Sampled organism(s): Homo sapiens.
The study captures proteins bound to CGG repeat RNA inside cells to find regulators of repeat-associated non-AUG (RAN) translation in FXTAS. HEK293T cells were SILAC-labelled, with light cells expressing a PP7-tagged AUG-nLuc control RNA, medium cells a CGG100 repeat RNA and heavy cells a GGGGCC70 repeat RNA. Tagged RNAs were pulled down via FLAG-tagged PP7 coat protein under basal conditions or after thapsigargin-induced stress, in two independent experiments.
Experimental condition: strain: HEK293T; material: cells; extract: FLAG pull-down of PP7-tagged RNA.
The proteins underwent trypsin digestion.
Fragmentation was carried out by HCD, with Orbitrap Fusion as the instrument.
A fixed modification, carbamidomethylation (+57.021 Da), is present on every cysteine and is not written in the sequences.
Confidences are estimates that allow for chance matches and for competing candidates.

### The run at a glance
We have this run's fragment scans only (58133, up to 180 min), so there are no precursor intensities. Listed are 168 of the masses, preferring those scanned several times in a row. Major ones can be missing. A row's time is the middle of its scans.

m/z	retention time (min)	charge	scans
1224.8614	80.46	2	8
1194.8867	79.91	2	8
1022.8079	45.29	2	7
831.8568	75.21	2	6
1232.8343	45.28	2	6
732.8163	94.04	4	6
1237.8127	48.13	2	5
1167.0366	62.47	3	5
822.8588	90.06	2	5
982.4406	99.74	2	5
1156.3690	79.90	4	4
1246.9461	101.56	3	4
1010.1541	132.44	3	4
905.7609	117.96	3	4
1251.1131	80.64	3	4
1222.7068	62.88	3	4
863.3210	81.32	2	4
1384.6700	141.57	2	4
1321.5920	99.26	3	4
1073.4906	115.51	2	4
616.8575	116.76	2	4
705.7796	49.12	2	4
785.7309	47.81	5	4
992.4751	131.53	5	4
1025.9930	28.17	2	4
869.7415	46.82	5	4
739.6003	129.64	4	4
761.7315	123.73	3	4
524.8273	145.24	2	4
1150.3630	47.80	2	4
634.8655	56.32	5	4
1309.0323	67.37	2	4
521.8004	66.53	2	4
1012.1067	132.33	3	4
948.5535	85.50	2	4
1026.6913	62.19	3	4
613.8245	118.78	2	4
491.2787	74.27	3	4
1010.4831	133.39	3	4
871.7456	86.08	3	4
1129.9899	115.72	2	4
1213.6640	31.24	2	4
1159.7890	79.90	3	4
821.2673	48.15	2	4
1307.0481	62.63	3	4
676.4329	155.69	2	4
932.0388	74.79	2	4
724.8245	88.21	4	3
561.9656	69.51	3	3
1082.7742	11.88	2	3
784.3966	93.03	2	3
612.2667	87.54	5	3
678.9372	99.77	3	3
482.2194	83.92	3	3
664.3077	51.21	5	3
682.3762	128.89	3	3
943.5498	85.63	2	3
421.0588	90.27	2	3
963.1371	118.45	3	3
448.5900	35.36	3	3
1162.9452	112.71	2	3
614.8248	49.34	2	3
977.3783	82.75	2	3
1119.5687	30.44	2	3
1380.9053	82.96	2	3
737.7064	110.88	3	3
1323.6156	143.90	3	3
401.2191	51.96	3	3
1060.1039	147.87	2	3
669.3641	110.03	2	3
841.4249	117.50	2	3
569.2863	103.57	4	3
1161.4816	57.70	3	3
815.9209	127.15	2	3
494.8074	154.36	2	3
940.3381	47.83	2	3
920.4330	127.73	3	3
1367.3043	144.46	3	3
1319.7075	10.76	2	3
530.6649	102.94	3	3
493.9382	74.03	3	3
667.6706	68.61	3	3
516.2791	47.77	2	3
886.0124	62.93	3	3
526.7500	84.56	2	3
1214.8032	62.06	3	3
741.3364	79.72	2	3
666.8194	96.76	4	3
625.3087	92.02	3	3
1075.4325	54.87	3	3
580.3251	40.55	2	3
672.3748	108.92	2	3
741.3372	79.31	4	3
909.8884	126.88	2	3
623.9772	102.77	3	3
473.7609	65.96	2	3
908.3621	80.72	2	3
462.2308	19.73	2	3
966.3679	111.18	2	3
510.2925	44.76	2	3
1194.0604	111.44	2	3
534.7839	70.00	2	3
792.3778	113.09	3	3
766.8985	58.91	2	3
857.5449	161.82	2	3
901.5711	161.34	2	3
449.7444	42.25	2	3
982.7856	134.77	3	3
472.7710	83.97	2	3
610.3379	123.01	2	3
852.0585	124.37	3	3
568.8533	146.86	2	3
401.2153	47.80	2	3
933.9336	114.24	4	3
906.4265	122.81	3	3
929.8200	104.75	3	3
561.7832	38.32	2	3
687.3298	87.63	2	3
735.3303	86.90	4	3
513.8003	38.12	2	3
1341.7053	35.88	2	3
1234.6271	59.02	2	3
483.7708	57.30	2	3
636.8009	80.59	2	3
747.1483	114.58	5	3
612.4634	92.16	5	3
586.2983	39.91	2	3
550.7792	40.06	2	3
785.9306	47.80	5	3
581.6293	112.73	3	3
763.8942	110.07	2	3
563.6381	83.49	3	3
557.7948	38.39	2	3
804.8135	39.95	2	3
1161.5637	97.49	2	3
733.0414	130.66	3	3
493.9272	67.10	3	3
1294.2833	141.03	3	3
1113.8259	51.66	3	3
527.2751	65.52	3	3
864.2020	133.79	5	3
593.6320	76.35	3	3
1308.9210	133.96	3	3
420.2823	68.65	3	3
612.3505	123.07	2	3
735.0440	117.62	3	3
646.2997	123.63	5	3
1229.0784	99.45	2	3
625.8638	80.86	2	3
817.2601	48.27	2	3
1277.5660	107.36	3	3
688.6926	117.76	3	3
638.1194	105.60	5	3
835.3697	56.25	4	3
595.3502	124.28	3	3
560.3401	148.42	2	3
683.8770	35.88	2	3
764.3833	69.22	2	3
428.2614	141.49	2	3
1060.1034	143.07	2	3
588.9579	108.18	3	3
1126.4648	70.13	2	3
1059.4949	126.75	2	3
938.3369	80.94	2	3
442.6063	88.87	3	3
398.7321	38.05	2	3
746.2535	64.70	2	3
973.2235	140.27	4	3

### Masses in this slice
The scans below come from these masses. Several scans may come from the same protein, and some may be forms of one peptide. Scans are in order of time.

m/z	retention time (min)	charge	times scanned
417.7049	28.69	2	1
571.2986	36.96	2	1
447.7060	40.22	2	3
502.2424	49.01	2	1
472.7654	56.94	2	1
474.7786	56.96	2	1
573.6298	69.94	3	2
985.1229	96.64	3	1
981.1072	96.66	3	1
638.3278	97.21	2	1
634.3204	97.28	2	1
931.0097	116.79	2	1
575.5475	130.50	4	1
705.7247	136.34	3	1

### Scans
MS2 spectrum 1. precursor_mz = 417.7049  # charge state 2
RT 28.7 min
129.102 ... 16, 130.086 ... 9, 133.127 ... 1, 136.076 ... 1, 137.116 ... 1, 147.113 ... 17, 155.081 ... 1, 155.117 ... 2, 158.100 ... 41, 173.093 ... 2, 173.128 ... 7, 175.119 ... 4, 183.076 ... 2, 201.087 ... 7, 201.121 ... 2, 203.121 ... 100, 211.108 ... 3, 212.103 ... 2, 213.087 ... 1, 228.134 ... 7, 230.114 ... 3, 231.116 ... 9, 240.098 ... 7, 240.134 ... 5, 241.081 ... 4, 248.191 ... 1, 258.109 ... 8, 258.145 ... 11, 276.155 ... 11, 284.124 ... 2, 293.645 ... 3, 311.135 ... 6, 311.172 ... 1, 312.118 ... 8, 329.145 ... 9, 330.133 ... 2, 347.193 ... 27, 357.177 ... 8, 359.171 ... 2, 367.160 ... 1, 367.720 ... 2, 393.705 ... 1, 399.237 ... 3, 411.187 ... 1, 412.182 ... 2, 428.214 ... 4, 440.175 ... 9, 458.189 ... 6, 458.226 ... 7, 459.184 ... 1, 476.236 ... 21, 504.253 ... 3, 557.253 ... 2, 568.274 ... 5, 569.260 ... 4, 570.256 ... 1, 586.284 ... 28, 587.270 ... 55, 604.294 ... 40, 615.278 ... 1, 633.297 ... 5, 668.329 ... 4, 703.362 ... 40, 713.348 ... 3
Interpreted peaks: y1-H2O 129.102, y1-NH3 130.086, y1 147.113, internal EA-CO 173.093, internal EA-H2O 183.076, internal EA 201.087, a2 203.121, internal VQ 228.134, internal QE-CO 230.114, b2 231.116, internal QE-H2O 240.098, internal QE 258.109, y2-H2O 258.145, y2 276.155, y5-H2O++ 293.645, internal QEA-H2O 311.135, internal QEA 329.145, y3 347.193, internal VQE 357.177, b3 359.171, internal VQEA 428.214, internal QEAE 458.189, y4-H2O 458.226, y4 476.236, y5-H2O 586.284, y5-NH3 587.270, y5 604.294, y6 703.362
Potential peptides:
1. MVQEAEK (99%)
From: Heat shock cognate 71 kDa protein (HSPA8, P11142) (or a close relative)

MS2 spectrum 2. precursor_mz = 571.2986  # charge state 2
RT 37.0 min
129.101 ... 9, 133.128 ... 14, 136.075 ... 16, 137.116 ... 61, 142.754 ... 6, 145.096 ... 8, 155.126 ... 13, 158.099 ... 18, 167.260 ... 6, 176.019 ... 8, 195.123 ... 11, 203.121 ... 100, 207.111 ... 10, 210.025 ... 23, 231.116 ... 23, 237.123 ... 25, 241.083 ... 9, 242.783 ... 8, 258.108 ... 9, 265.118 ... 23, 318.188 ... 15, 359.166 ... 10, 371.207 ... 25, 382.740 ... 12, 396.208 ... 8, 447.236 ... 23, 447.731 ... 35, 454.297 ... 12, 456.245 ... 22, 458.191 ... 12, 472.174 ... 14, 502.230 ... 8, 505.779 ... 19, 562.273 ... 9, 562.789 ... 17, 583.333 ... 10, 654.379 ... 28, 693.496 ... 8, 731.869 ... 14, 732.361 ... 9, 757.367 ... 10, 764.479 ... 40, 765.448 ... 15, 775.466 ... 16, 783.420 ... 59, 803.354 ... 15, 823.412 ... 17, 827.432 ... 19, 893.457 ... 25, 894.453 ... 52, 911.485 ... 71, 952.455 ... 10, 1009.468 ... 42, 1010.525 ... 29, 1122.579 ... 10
Compared with scan 1, the neutral mass is about 307.19 Da heavier. The peaks in common include scan 1's b2. Shifted by that mass: scan 1's y1 to 454.297 (y3 here), y2 to 583.333 (y4 here), y3 to 654.379 (y5 here), y4 to 783.420 (y6 here), y5 to 911.485 (y7 here).
Interpreted peaks: imm Y 136.075, y1-H2O 137.116, y1 155.126, a2 203.121, b2 231.116, internal QE 258.108, y2 318.188, y7-H2O++ 447.236, y7-NH3++ 447.731, y3 454.297, y7++ 456.245, internal QEAE 458.191, y8++ 505.779, prec-NH3++ 562.789, y4 583.333, y5 654.379, y6 783.420, y7-H2O 893.457, y7-NH3 894.453, y7 911.485
Potential peptides:
1. MVQEAEK(+8.01)YK(+8.01) (99%)
From: Heat shock cognate 71 kDa protein (HSPA8, P11142) (or a close relative)

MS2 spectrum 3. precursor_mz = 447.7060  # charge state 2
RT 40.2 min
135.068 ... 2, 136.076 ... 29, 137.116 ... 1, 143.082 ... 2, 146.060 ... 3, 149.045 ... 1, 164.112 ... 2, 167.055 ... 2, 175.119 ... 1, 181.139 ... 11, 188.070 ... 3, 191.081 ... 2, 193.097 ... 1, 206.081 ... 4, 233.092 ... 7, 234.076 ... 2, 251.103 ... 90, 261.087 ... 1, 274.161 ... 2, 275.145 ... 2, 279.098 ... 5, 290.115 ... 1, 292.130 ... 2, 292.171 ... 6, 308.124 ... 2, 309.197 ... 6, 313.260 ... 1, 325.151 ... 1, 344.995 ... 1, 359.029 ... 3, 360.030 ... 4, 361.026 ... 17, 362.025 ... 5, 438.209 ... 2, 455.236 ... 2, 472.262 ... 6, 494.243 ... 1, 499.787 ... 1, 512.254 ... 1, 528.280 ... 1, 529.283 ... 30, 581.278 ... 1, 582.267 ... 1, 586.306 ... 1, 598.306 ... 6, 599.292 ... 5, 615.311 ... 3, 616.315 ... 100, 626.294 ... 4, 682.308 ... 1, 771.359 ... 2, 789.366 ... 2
Interpreted peaks: imm Y 136.076, y1-NH3 164.112, y1 181.139, a2 251.103, b2-H2O 261.087, b2 279.098, internal YSG-H2O 290.115, internal YQ 292.130, y2-NH3 292.171, internal YSG 308.124, y2 309.197, y3-NH3 455.236, y3 472.262, y4-NH3 512.254, y4 529.283, y5-H2O 598.306, y5-NH3 599.292, y5 616.315
Potential peptides:
1. DYSGYQR(+6.02) (99%)
From: Caprin-1 (CAPRIN1, Q14444)

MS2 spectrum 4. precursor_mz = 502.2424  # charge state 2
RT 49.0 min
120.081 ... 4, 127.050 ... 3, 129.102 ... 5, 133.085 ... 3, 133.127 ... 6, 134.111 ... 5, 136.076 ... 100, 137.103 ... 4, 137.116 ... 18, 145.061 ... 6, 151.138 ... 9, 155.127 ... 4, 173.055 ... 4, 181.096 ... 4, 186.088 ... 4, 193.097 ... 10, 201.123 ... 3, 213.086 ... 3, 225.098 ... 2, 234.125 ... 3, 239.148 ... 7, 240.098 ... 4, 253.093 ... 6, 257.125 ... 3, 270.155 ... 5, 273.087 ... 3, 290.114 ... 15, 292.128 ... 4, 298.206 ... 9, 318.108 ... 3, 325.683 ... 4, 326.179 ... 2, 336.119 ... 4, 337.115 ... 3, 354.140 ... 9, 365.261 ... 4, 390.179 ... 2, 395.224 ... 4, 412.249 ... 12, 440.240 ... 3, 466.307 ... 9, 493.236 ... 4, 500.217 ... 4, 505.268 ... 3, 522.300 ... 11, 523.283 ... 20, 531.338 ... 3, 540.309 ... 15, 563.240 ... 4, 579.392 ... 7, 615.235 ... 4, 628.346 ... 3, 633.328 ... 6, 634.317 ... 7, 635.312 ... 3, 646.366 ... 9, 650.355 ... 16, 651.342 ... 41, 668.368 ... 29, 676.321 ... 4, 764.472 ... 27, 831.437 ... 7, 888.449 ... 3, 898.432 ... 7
Interpreted peaks: imm F 120.081, y1-H2O 133.127, y1-NH3 134.111, imm Y 136.076, a2 145.061, y1 151.138, b2 173.055, internal QQ 257.125, internal YQ 292.128, y2 298.206, b3-H2O 318.108, b3 336.119, internal QNF 390.179, y3-NH3 395.224, y3 412.249, prec-H2O++ 493.236, y4-H2O 522.300, y4-NH3 523.283, y4 540.309, y5-NH3 651.342, y5 668.368, y6 831.437, y7 888.449
Potential peptides:
1. DGYQQNFK(+4.03) (99%)
From: Caprin-1 (CAPRIN1, Q14444)

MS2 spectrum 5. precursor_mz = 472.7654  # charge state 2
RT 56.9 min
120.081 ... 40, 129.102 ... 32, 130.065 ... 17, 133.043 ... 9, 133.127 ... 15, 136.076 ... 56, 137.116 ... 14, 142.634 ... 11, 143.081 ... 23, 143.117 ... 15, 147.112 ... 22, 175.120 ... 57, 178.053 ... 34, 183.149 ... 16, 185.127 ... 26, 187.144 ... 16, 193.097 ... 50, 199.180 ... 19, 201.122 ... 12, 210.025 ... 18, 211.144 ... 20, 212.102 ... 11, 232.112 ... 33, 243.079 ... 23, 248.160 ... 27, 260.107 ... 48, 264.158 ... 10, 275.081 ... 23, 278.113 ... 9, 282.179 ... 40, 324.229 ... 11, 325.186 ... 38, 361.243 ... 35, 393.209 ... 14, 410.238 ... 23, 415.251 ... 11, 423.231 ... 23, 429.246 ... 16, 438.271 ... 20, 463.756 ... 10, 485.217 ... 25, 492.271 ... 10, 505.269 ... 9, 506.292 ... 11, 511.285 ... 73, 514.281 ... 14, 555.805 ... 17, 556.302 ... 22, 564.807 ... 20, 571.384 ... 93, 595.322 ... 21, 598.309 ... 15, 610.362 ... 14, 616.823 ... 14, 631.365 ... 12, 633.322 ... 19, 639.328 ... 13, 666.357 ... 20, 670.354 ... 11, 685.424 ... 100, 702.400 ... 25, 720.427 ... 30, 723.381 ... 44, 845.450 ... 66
Interpreted peaks: y1-H2O 129.102, imm C(cam) 133.043, y1 147.112, a2 232.112, y2 248.160, b2 260.107, internal PII 324.229, internal NPI 325.186, y3 361.243, y7++ 423.231, internal NPII 438.271, prec-H2O++ 463.756, internal CNPI 485.217, y5 571.384, y6 685.424, y7 845.450
Potential peptides:
1. VCNPIITK (99%)
From: Heat shock cognate 71 kDa protein (HSPA8, P11142)

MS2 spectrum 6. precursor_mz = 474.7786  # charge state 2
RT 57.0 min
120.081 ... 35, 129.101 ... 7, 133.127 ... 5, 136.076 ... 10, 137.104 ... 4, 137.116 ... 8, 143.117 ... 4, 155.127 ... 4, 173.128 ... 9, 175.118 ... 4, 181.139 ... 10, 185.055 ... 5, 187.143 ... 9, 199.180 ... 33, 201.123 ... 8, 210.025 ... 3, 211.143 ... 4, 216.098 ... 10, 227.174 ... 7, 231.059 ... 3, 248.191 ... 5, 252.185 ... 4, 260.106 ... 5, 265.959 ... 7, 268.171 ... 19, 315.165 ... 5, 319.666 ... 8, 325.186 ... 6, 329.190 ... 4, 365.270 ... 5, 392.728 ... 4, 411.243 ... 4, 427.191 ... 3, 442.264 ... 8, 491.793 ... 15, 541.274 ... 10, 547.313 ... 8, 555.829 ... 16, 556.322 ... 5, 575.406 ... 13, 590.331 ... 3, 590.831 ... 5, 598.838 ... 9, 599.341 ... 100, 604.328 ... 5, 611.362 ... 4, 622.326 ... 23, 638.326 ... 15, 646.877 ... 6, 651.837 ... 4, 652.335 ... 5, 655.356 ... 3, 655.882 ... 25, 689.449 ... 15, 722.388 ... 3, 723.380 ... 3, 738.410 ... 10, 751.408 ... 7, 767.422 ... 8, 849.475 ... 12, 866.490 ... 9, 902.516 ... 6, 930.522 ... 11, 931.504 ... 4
Against scan 5, the neutral mass is about 4.03 Da heavier. Recurring here: scan 5's b2. Shifted by that mass: scan 5's y2 to 252.185, y3 to 365.270, y5 to 575.406, y6 to 689.449, y7 to 849.475.
Interpreted peaks: y1-H2O 133.127, y2 252.185, b2 260.106, y3 365.270, y5 575.406, y6 689.449, y7 849.475
Potential peptides:
1. VCNPIITK(+4.03) (80%)
From: Heat shock cognate 71 kDa protein (HSPA8, P11142), if the peptide is right

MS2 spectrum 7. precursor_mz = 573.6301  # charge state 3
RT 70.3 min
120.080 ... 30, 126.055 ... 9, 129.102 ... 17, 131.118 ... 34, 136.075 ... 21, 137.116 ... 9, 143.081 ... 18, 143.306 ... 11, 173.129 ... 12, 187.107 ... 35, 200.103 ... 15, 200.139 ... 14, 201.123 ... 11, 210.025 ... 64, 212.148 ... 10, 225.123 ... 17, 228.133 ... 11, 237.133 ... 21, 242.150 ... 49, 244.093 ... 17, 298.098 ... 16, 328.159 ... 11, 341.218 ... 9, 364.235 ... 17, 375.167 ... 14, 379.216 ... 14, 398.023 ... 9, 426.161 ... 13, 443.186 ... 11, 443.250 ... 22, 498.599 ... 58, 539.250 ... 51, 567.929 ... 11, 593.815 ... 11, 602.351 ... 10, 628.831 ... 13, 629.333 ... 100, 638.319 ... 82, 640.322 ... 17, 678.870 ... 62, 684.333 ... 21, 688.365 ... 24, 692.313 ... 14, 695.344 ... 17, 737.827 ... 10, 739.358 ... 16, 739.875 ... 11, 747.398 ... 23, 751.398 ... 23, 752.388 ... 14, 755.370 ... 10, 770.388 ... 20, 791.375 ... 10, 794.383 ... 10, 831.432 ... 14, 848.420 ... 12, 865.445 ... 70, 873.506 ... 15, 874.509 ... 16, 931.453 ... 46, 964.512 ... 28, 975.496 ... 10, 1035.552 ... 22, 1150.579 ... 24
Interpreted peaks: y1-H2O 137.116, b2-NH3 225.123, b2 242.150, internal QAQ 328.159, y3 379.216, internal AQQD 443.186, y4 539.250, y5 638.319, b6 684.333, y12-NH3++ 695.344, b13++ 739.358, y6 751.398, b7 755.370, y7-NH3 848.420, y7 865.445, y8 964.512, y9 1035.552, y10 1150.579
Potential peptides:
1. LQAQQDAVNIVCHSK(+8.01) (99%)
From: 26S proteasome non-ATPase regulatory subunit 4 (PSMD4, P55036)

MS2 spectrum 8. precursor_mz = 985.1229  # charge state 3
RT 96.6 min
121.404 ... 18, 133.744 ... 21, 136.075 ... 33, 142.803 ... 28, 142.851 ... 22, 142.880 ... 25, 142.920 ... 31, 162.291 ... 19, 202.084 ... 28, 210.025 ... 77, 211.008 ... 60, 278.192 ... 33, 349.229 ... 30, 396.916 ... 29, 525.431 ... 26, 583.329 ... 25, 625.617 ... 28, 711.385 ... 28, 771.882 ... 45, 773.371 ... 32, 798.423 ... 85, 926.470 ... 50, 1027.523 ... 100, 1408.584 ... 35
Interpreted peaks: imm Y 136.075, y2 278.192, y3 349.229, y5 583.329, y6 711.385, y14++ 773.371, y7 798.423, y8 926.470, y9 1027.523
Potential peptides:
1. GGYDGYR(+6.02)PSFSNTPNSGYTQSQFSAPR(+6.02) (90%)
From: Caprin-1 (CAPRIN1, Q14444)

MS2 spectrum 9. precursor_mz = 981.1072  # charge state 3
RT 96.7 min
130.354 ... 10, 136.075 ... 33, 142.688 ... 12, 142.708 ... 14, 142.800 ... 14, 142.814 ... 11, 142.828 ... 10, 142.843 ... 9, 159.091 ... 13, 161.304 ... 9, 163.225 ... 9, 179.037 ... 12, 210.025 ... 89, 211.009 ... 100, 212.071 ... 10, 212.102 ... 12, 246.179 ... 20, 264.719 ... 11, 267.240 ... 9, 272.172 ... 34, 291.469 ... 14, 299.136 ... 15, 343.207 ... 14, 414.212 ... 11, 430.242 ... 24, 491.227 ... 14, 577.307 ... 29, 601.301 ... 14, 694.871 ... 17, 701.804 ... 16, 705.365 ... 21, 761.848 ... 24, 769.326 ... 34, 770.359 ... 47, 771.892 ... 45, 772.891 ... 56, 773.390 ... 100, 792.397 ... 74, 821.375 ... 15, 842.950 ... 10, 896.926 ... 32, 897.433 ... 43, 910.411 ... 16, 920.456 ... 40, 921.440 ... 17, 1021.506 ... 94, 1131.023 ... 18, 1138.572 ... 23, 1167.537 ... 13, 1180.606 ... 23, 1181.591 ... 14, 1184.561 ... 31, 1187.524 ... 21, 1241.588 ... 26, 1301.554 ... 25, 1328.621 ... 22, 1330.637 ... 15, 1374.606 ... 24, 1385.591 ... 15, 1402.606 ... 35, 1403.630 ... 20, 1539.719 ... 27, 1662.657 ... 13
Interpreted peaks: imm Y 136.075, internal PN 212.102, y2 272.172, internal PNS 299.136, y3 343.207, y4 430.242, internal QSQF 491.227, y5 577.307, b13++ 701.804, y6 705.365, y14-NH3++ 761.848, b7 769.326, y14++ 770.359, y7 792.397, y8 920.456, y9 1021.506, y10-NH3 1167.537, y10 1184.561, b11 1187.524, y11 1241.588, b12 1301.554, y12 1328.621, a13 1374.606, b13-NH3 1385.591, b13 1402.606, y14 1539.719
Potential peptides:
1. GGYDGYRPSFSNTPNSGYTQSQFSAPR (99%)
From: Caprin-1 (CAPRIN1, Q14444)

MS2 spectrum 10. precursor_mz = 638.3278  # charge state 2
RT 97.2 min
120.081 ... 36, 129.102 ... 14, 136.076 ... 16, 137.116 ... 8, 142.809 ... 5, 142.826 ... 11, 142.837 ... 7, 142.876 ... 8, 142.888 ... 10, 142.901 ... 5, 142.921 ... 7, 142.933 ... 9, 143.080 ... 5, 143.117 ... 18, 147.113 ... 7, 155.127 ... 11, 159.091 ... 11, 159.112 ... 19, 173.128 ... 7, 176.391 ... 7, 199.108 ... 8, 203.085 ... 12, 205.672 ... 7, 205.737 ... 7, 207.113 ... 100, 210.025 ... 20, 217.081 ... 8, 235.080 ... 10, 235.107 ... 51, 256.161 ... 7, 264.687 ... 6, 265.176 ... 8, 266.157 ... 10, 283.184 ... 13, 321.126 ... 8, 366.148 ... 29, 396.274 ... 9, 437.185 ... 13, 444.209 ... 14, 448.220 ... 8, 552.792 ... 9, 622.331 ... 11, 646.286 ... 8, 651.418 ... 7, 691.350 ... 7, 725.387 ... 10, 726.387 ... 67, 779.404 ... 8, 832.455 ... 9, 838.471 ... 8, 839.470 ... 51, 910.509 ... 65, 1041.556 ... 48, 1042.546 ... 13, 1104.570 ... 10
Interpreted peaks: imm F 120.081, y1-H2O 137.116, y1 155.127, internal MA 203.085, a2 207.113, b2 235.107, y2-H2O 265.176, y2-NH3 266.157, y2 283.184, b3 366.148, y3 396.274, b4 437.185, internal LSQD 444.209, y5-NH3 622.331, y6 726.387, y7 839.470, y8 910.509, y9 1041.556
Potential peptides:
1. SFMALSQDIQK(+8.01) (99%)
From: Caprin-1 (CAPRIN1, Q14444)

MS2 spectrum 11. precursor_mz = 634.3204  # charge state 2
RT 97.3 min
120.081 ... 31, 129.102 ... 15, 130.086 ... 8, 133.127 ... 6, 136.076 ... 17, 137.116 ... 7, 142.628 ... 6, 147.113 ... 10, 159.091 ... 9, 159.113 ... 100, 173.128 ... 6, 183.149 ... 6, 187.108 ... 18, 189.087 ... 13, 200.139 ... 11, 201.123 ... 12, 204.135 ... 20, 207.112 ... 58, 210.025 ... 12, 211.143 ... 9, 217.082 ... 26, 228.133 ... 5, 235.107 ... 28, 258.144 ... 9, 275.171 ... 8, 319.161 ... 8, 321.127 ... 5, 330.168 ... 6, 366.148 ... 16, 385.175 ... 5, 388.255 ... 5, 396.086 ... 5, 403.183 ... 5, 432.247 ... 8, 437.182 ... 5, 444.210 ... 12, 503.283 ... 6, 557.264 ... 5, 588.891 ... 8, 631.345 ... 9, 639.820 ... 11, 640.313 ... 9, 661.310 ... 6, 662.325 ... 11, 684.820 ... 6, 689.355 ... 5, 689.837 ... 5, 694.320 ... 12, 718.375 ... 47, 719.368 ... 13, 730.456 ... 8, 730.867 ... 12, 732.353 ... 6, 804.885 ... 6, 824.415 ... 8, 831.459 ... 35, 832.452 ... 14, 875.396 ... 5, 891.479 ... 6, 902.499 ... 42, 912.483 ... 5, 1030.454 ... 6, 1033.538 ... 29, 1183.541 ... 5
Against scan 10, this peptide measures about 8.01 Da lighter. Shared peaks include that scan's b2, b3 and b4. Shifted by that mass: that scan's y1 to 147.113, y2 to 275.171, y3 to 388.255, y6 to 718.375, y7 to 831.459.
Interpreted peaks: imm F 120.081, y1-H2O 129.102, y1-NH3 130.086, y1 147.113, a2 207.112, b2 235.107, y2-NH3 258.144, y2 275.171, b3 366.148, y3 388.255, b4 437.182, internal LSQD 444.210, y4 503.283, y5 631.345, y6 718.375, y7 831.459, y8 902.499, y9 1033.538
Potential peptides:
1. SFMALSQDIQK (99%)
From: Caprin-1 (CAPRIN1, Q14444)

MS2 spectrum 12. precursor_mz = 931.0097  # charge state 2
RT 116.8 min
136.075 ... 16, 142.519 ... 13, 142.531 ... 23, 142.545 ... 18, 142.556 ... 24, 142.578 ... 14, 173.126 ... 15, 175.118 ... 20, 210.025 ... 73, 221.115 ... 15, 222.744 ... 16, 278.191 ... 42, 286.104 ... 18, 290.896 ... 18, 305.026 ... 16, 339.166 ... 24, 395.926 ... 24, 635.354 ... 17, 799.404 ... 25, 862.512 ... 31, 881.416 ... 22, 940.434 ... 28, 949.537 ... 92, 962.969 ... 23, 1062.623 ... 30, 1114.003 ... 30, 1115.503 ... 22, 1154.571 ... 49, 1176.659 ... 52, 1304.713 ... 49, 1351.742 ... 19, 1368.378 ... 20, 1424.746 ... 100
Interpreted peaks: a2 173.126, y2 278.191, b7 799.404, y8 862.512, y9 949.537, y10 1062.623, y11 1176.659, y12 1304.713
Potential peptides:
1. TVNELQNLSSAEVVVPR(+6.02) (90%)
From: Insulin-like growth factor 2 mRNA-binding protein 3 (IGF2BP3, O00425)

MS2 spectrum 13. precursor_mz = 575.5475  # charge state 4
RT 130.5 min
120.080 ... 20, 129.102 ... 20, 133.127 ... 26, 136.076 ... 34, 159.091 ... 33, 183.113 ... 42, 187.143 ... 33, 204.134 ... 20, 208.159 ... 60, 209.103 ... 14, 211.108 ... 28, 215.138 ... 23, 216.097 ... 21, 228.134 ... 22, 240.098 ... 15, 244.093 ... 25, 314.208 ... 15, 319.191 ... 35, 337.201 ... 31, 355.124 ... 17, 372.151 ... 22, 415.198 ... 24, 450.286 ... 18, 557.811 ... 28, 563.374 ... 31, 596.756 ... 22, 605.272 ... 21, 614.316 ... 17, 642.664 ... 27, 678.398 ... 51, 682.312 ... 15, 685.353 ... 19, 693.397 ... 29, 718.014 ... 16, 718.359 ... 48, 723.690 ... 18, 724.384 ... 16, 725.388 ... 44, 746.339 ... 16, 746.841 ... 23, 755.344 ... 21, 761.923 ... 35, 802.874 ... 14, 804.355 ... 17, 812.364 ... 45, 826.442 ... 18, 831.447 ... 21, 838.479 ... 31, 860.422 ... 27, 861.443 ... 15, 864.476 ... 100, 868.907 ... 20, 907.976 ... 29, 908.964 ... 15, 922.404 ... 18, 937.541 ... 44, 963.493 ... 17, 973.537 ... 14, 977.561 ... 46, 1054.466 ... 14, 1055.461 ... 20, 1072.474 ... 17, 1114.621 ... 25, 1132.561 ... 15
Interpreted peaks: y1-H2O 133.127, imm Y 136.076, imm W 159.091, y2 208.159, internal HA 209.103, b2-NH3 211.108, internal NE-CO 216.097, b2 228.134, internal NE 244.093, y3-H2O 319.191, y3 337.201, internal NEQ 372.151, internal LWD 415.198, y4 450.286, y9++ 557.811, y5 563.374, y6 678.398, y12++ 693.397, b12++ 718.359, y13++ 761.923, b13-NH3++ 802.874, y14++ 826.442, y7 864.476, b14++ 868.907, y15++ 907.976, y16-NH3++ 963.493, y8 977.561, b9-H2O 1054.466, b9-NH3 1055.461, b9 1072.474, y9 1114.621
Potential peptides:
1. LNEQYEHASIHLWDLLEGK(+4.03) (99%)
From: Caprin-1 (CAPRIN1, Q14444)

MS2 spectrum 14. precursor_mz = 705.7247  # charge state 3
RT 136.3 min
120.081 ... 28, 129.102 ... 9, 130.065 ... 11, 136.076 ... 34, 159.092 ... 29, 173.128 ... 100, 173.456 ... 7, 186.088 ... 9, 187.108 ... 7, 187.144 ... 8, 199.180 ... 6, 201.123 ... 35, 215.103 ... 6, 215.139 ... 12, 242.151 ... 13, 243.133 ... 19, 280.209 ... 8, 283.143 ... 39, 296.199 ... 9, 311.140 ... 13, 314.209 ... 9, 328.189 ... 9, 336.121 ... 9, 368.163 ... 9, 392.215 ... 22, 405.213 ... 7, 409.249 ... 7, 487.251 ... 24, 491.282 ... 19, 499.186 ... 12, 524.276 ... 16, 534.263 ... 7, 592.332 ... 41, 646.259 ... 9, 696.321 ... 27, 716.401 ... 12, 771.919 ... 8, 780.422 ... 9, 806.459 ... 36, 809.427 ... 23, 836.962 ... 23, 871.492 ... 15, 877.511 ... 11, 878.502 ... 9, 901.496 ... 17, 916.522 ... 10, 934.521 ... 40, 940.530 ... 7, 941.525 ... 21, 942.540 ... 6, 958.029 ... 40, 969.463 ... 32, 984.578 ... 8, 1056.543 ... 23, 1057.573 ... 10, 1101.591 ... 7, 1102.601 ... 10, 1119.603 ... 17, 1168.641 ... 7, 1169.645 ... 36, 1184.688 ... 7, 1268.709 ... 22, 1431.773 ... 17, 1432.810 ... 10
Interpreted peaks: imm Y 136.076, a2 173.128, b2 201.123, internal LE-CO 215.139, internal LQ 242.151, internal LE 243.133, y2 280.209, b3-H2O 296.199, b3 314.209, internal VLD 328.189, y7++ 405.213, y3 409.249, y4 524.276, y6 696.321, y12++ 716.401, y13-NH3++ 771.919, y13++ 780.422, y14++ 836.962, y15++ 901.496, y8 941.525, y16++ 958.029, y9 1056.543, y10 1169.645, y11 1268.709, y12 1431.773
Potential peptides:
1. TVLELQYVLDK(+4.03)LGDDEVR(+6.02) (99%)
From: Caprin-1 (CAPRIN1, Q14444)

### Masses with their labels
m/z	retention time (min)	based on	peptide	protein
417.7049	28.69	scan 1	MVQEAEK	HSPA8 (or a close relative)
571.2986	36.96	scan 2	MVQEAEK(+8.01)YK(+8.01)	HSPA8 (or a close relative)
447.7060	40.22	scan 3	DYSGYQR(+6.02)	CAPRIN1
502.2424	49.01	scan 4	DGYQQNFK(+4.03)	CAPRIN1
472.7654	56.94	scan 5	VCNPIITK	HSPA8
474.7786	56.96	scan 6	VCNPIITK(+4.03) (uncertain)	HSPA8, if the peptide is right
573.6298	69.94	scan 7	LQAQQDAVNIVCHSK(+8.01)	PSMD4
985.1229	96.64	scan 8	GGYDGYR(+6.02)PSFSNTPNSGYTQSQFSAPR(+6.02)	CAPRIN1
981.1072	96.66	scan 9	GGYDGYRPSFSNTPNSGYTQSQFSAPR	CAPRIN1
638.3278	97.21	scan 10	SFMALSQDIQK(+8.01)	CAPRIN1
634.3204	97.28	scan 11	SFMALSQDIQK	CAPRIN1
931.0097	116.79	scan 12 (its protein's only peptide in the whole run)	TVNELQNLSSAEVVVPR(+6.02)	IGF2BP3 (rests on one peptide)
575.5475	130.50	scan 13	LNEQYEHASIHLWDLLEGK(+4.03)	CAPRIN1
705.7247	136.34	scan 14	TVLELQYVLDK(+4.03)LGDDEVR(+6.02)	CAPRIN1

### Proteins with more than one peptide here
- Scans 1, 2 and 5: 3 peptides of Heat shock cognate 71 kDa protein (HSPA8, P11142). These scans cover residues 518-526 and 602-609 of its 646 residues. 2 of the peptides could also come from a close relative. Scan 6 may belong here too.
- Scans 3, 4, 8, 9, 10, 11, 13 and 14: 6 peptides of Caprin-1 (CAPRIN1, Q14444). These scans cover residues 115-125, 148-165, 203-221 and 634-675 of its 709 residues.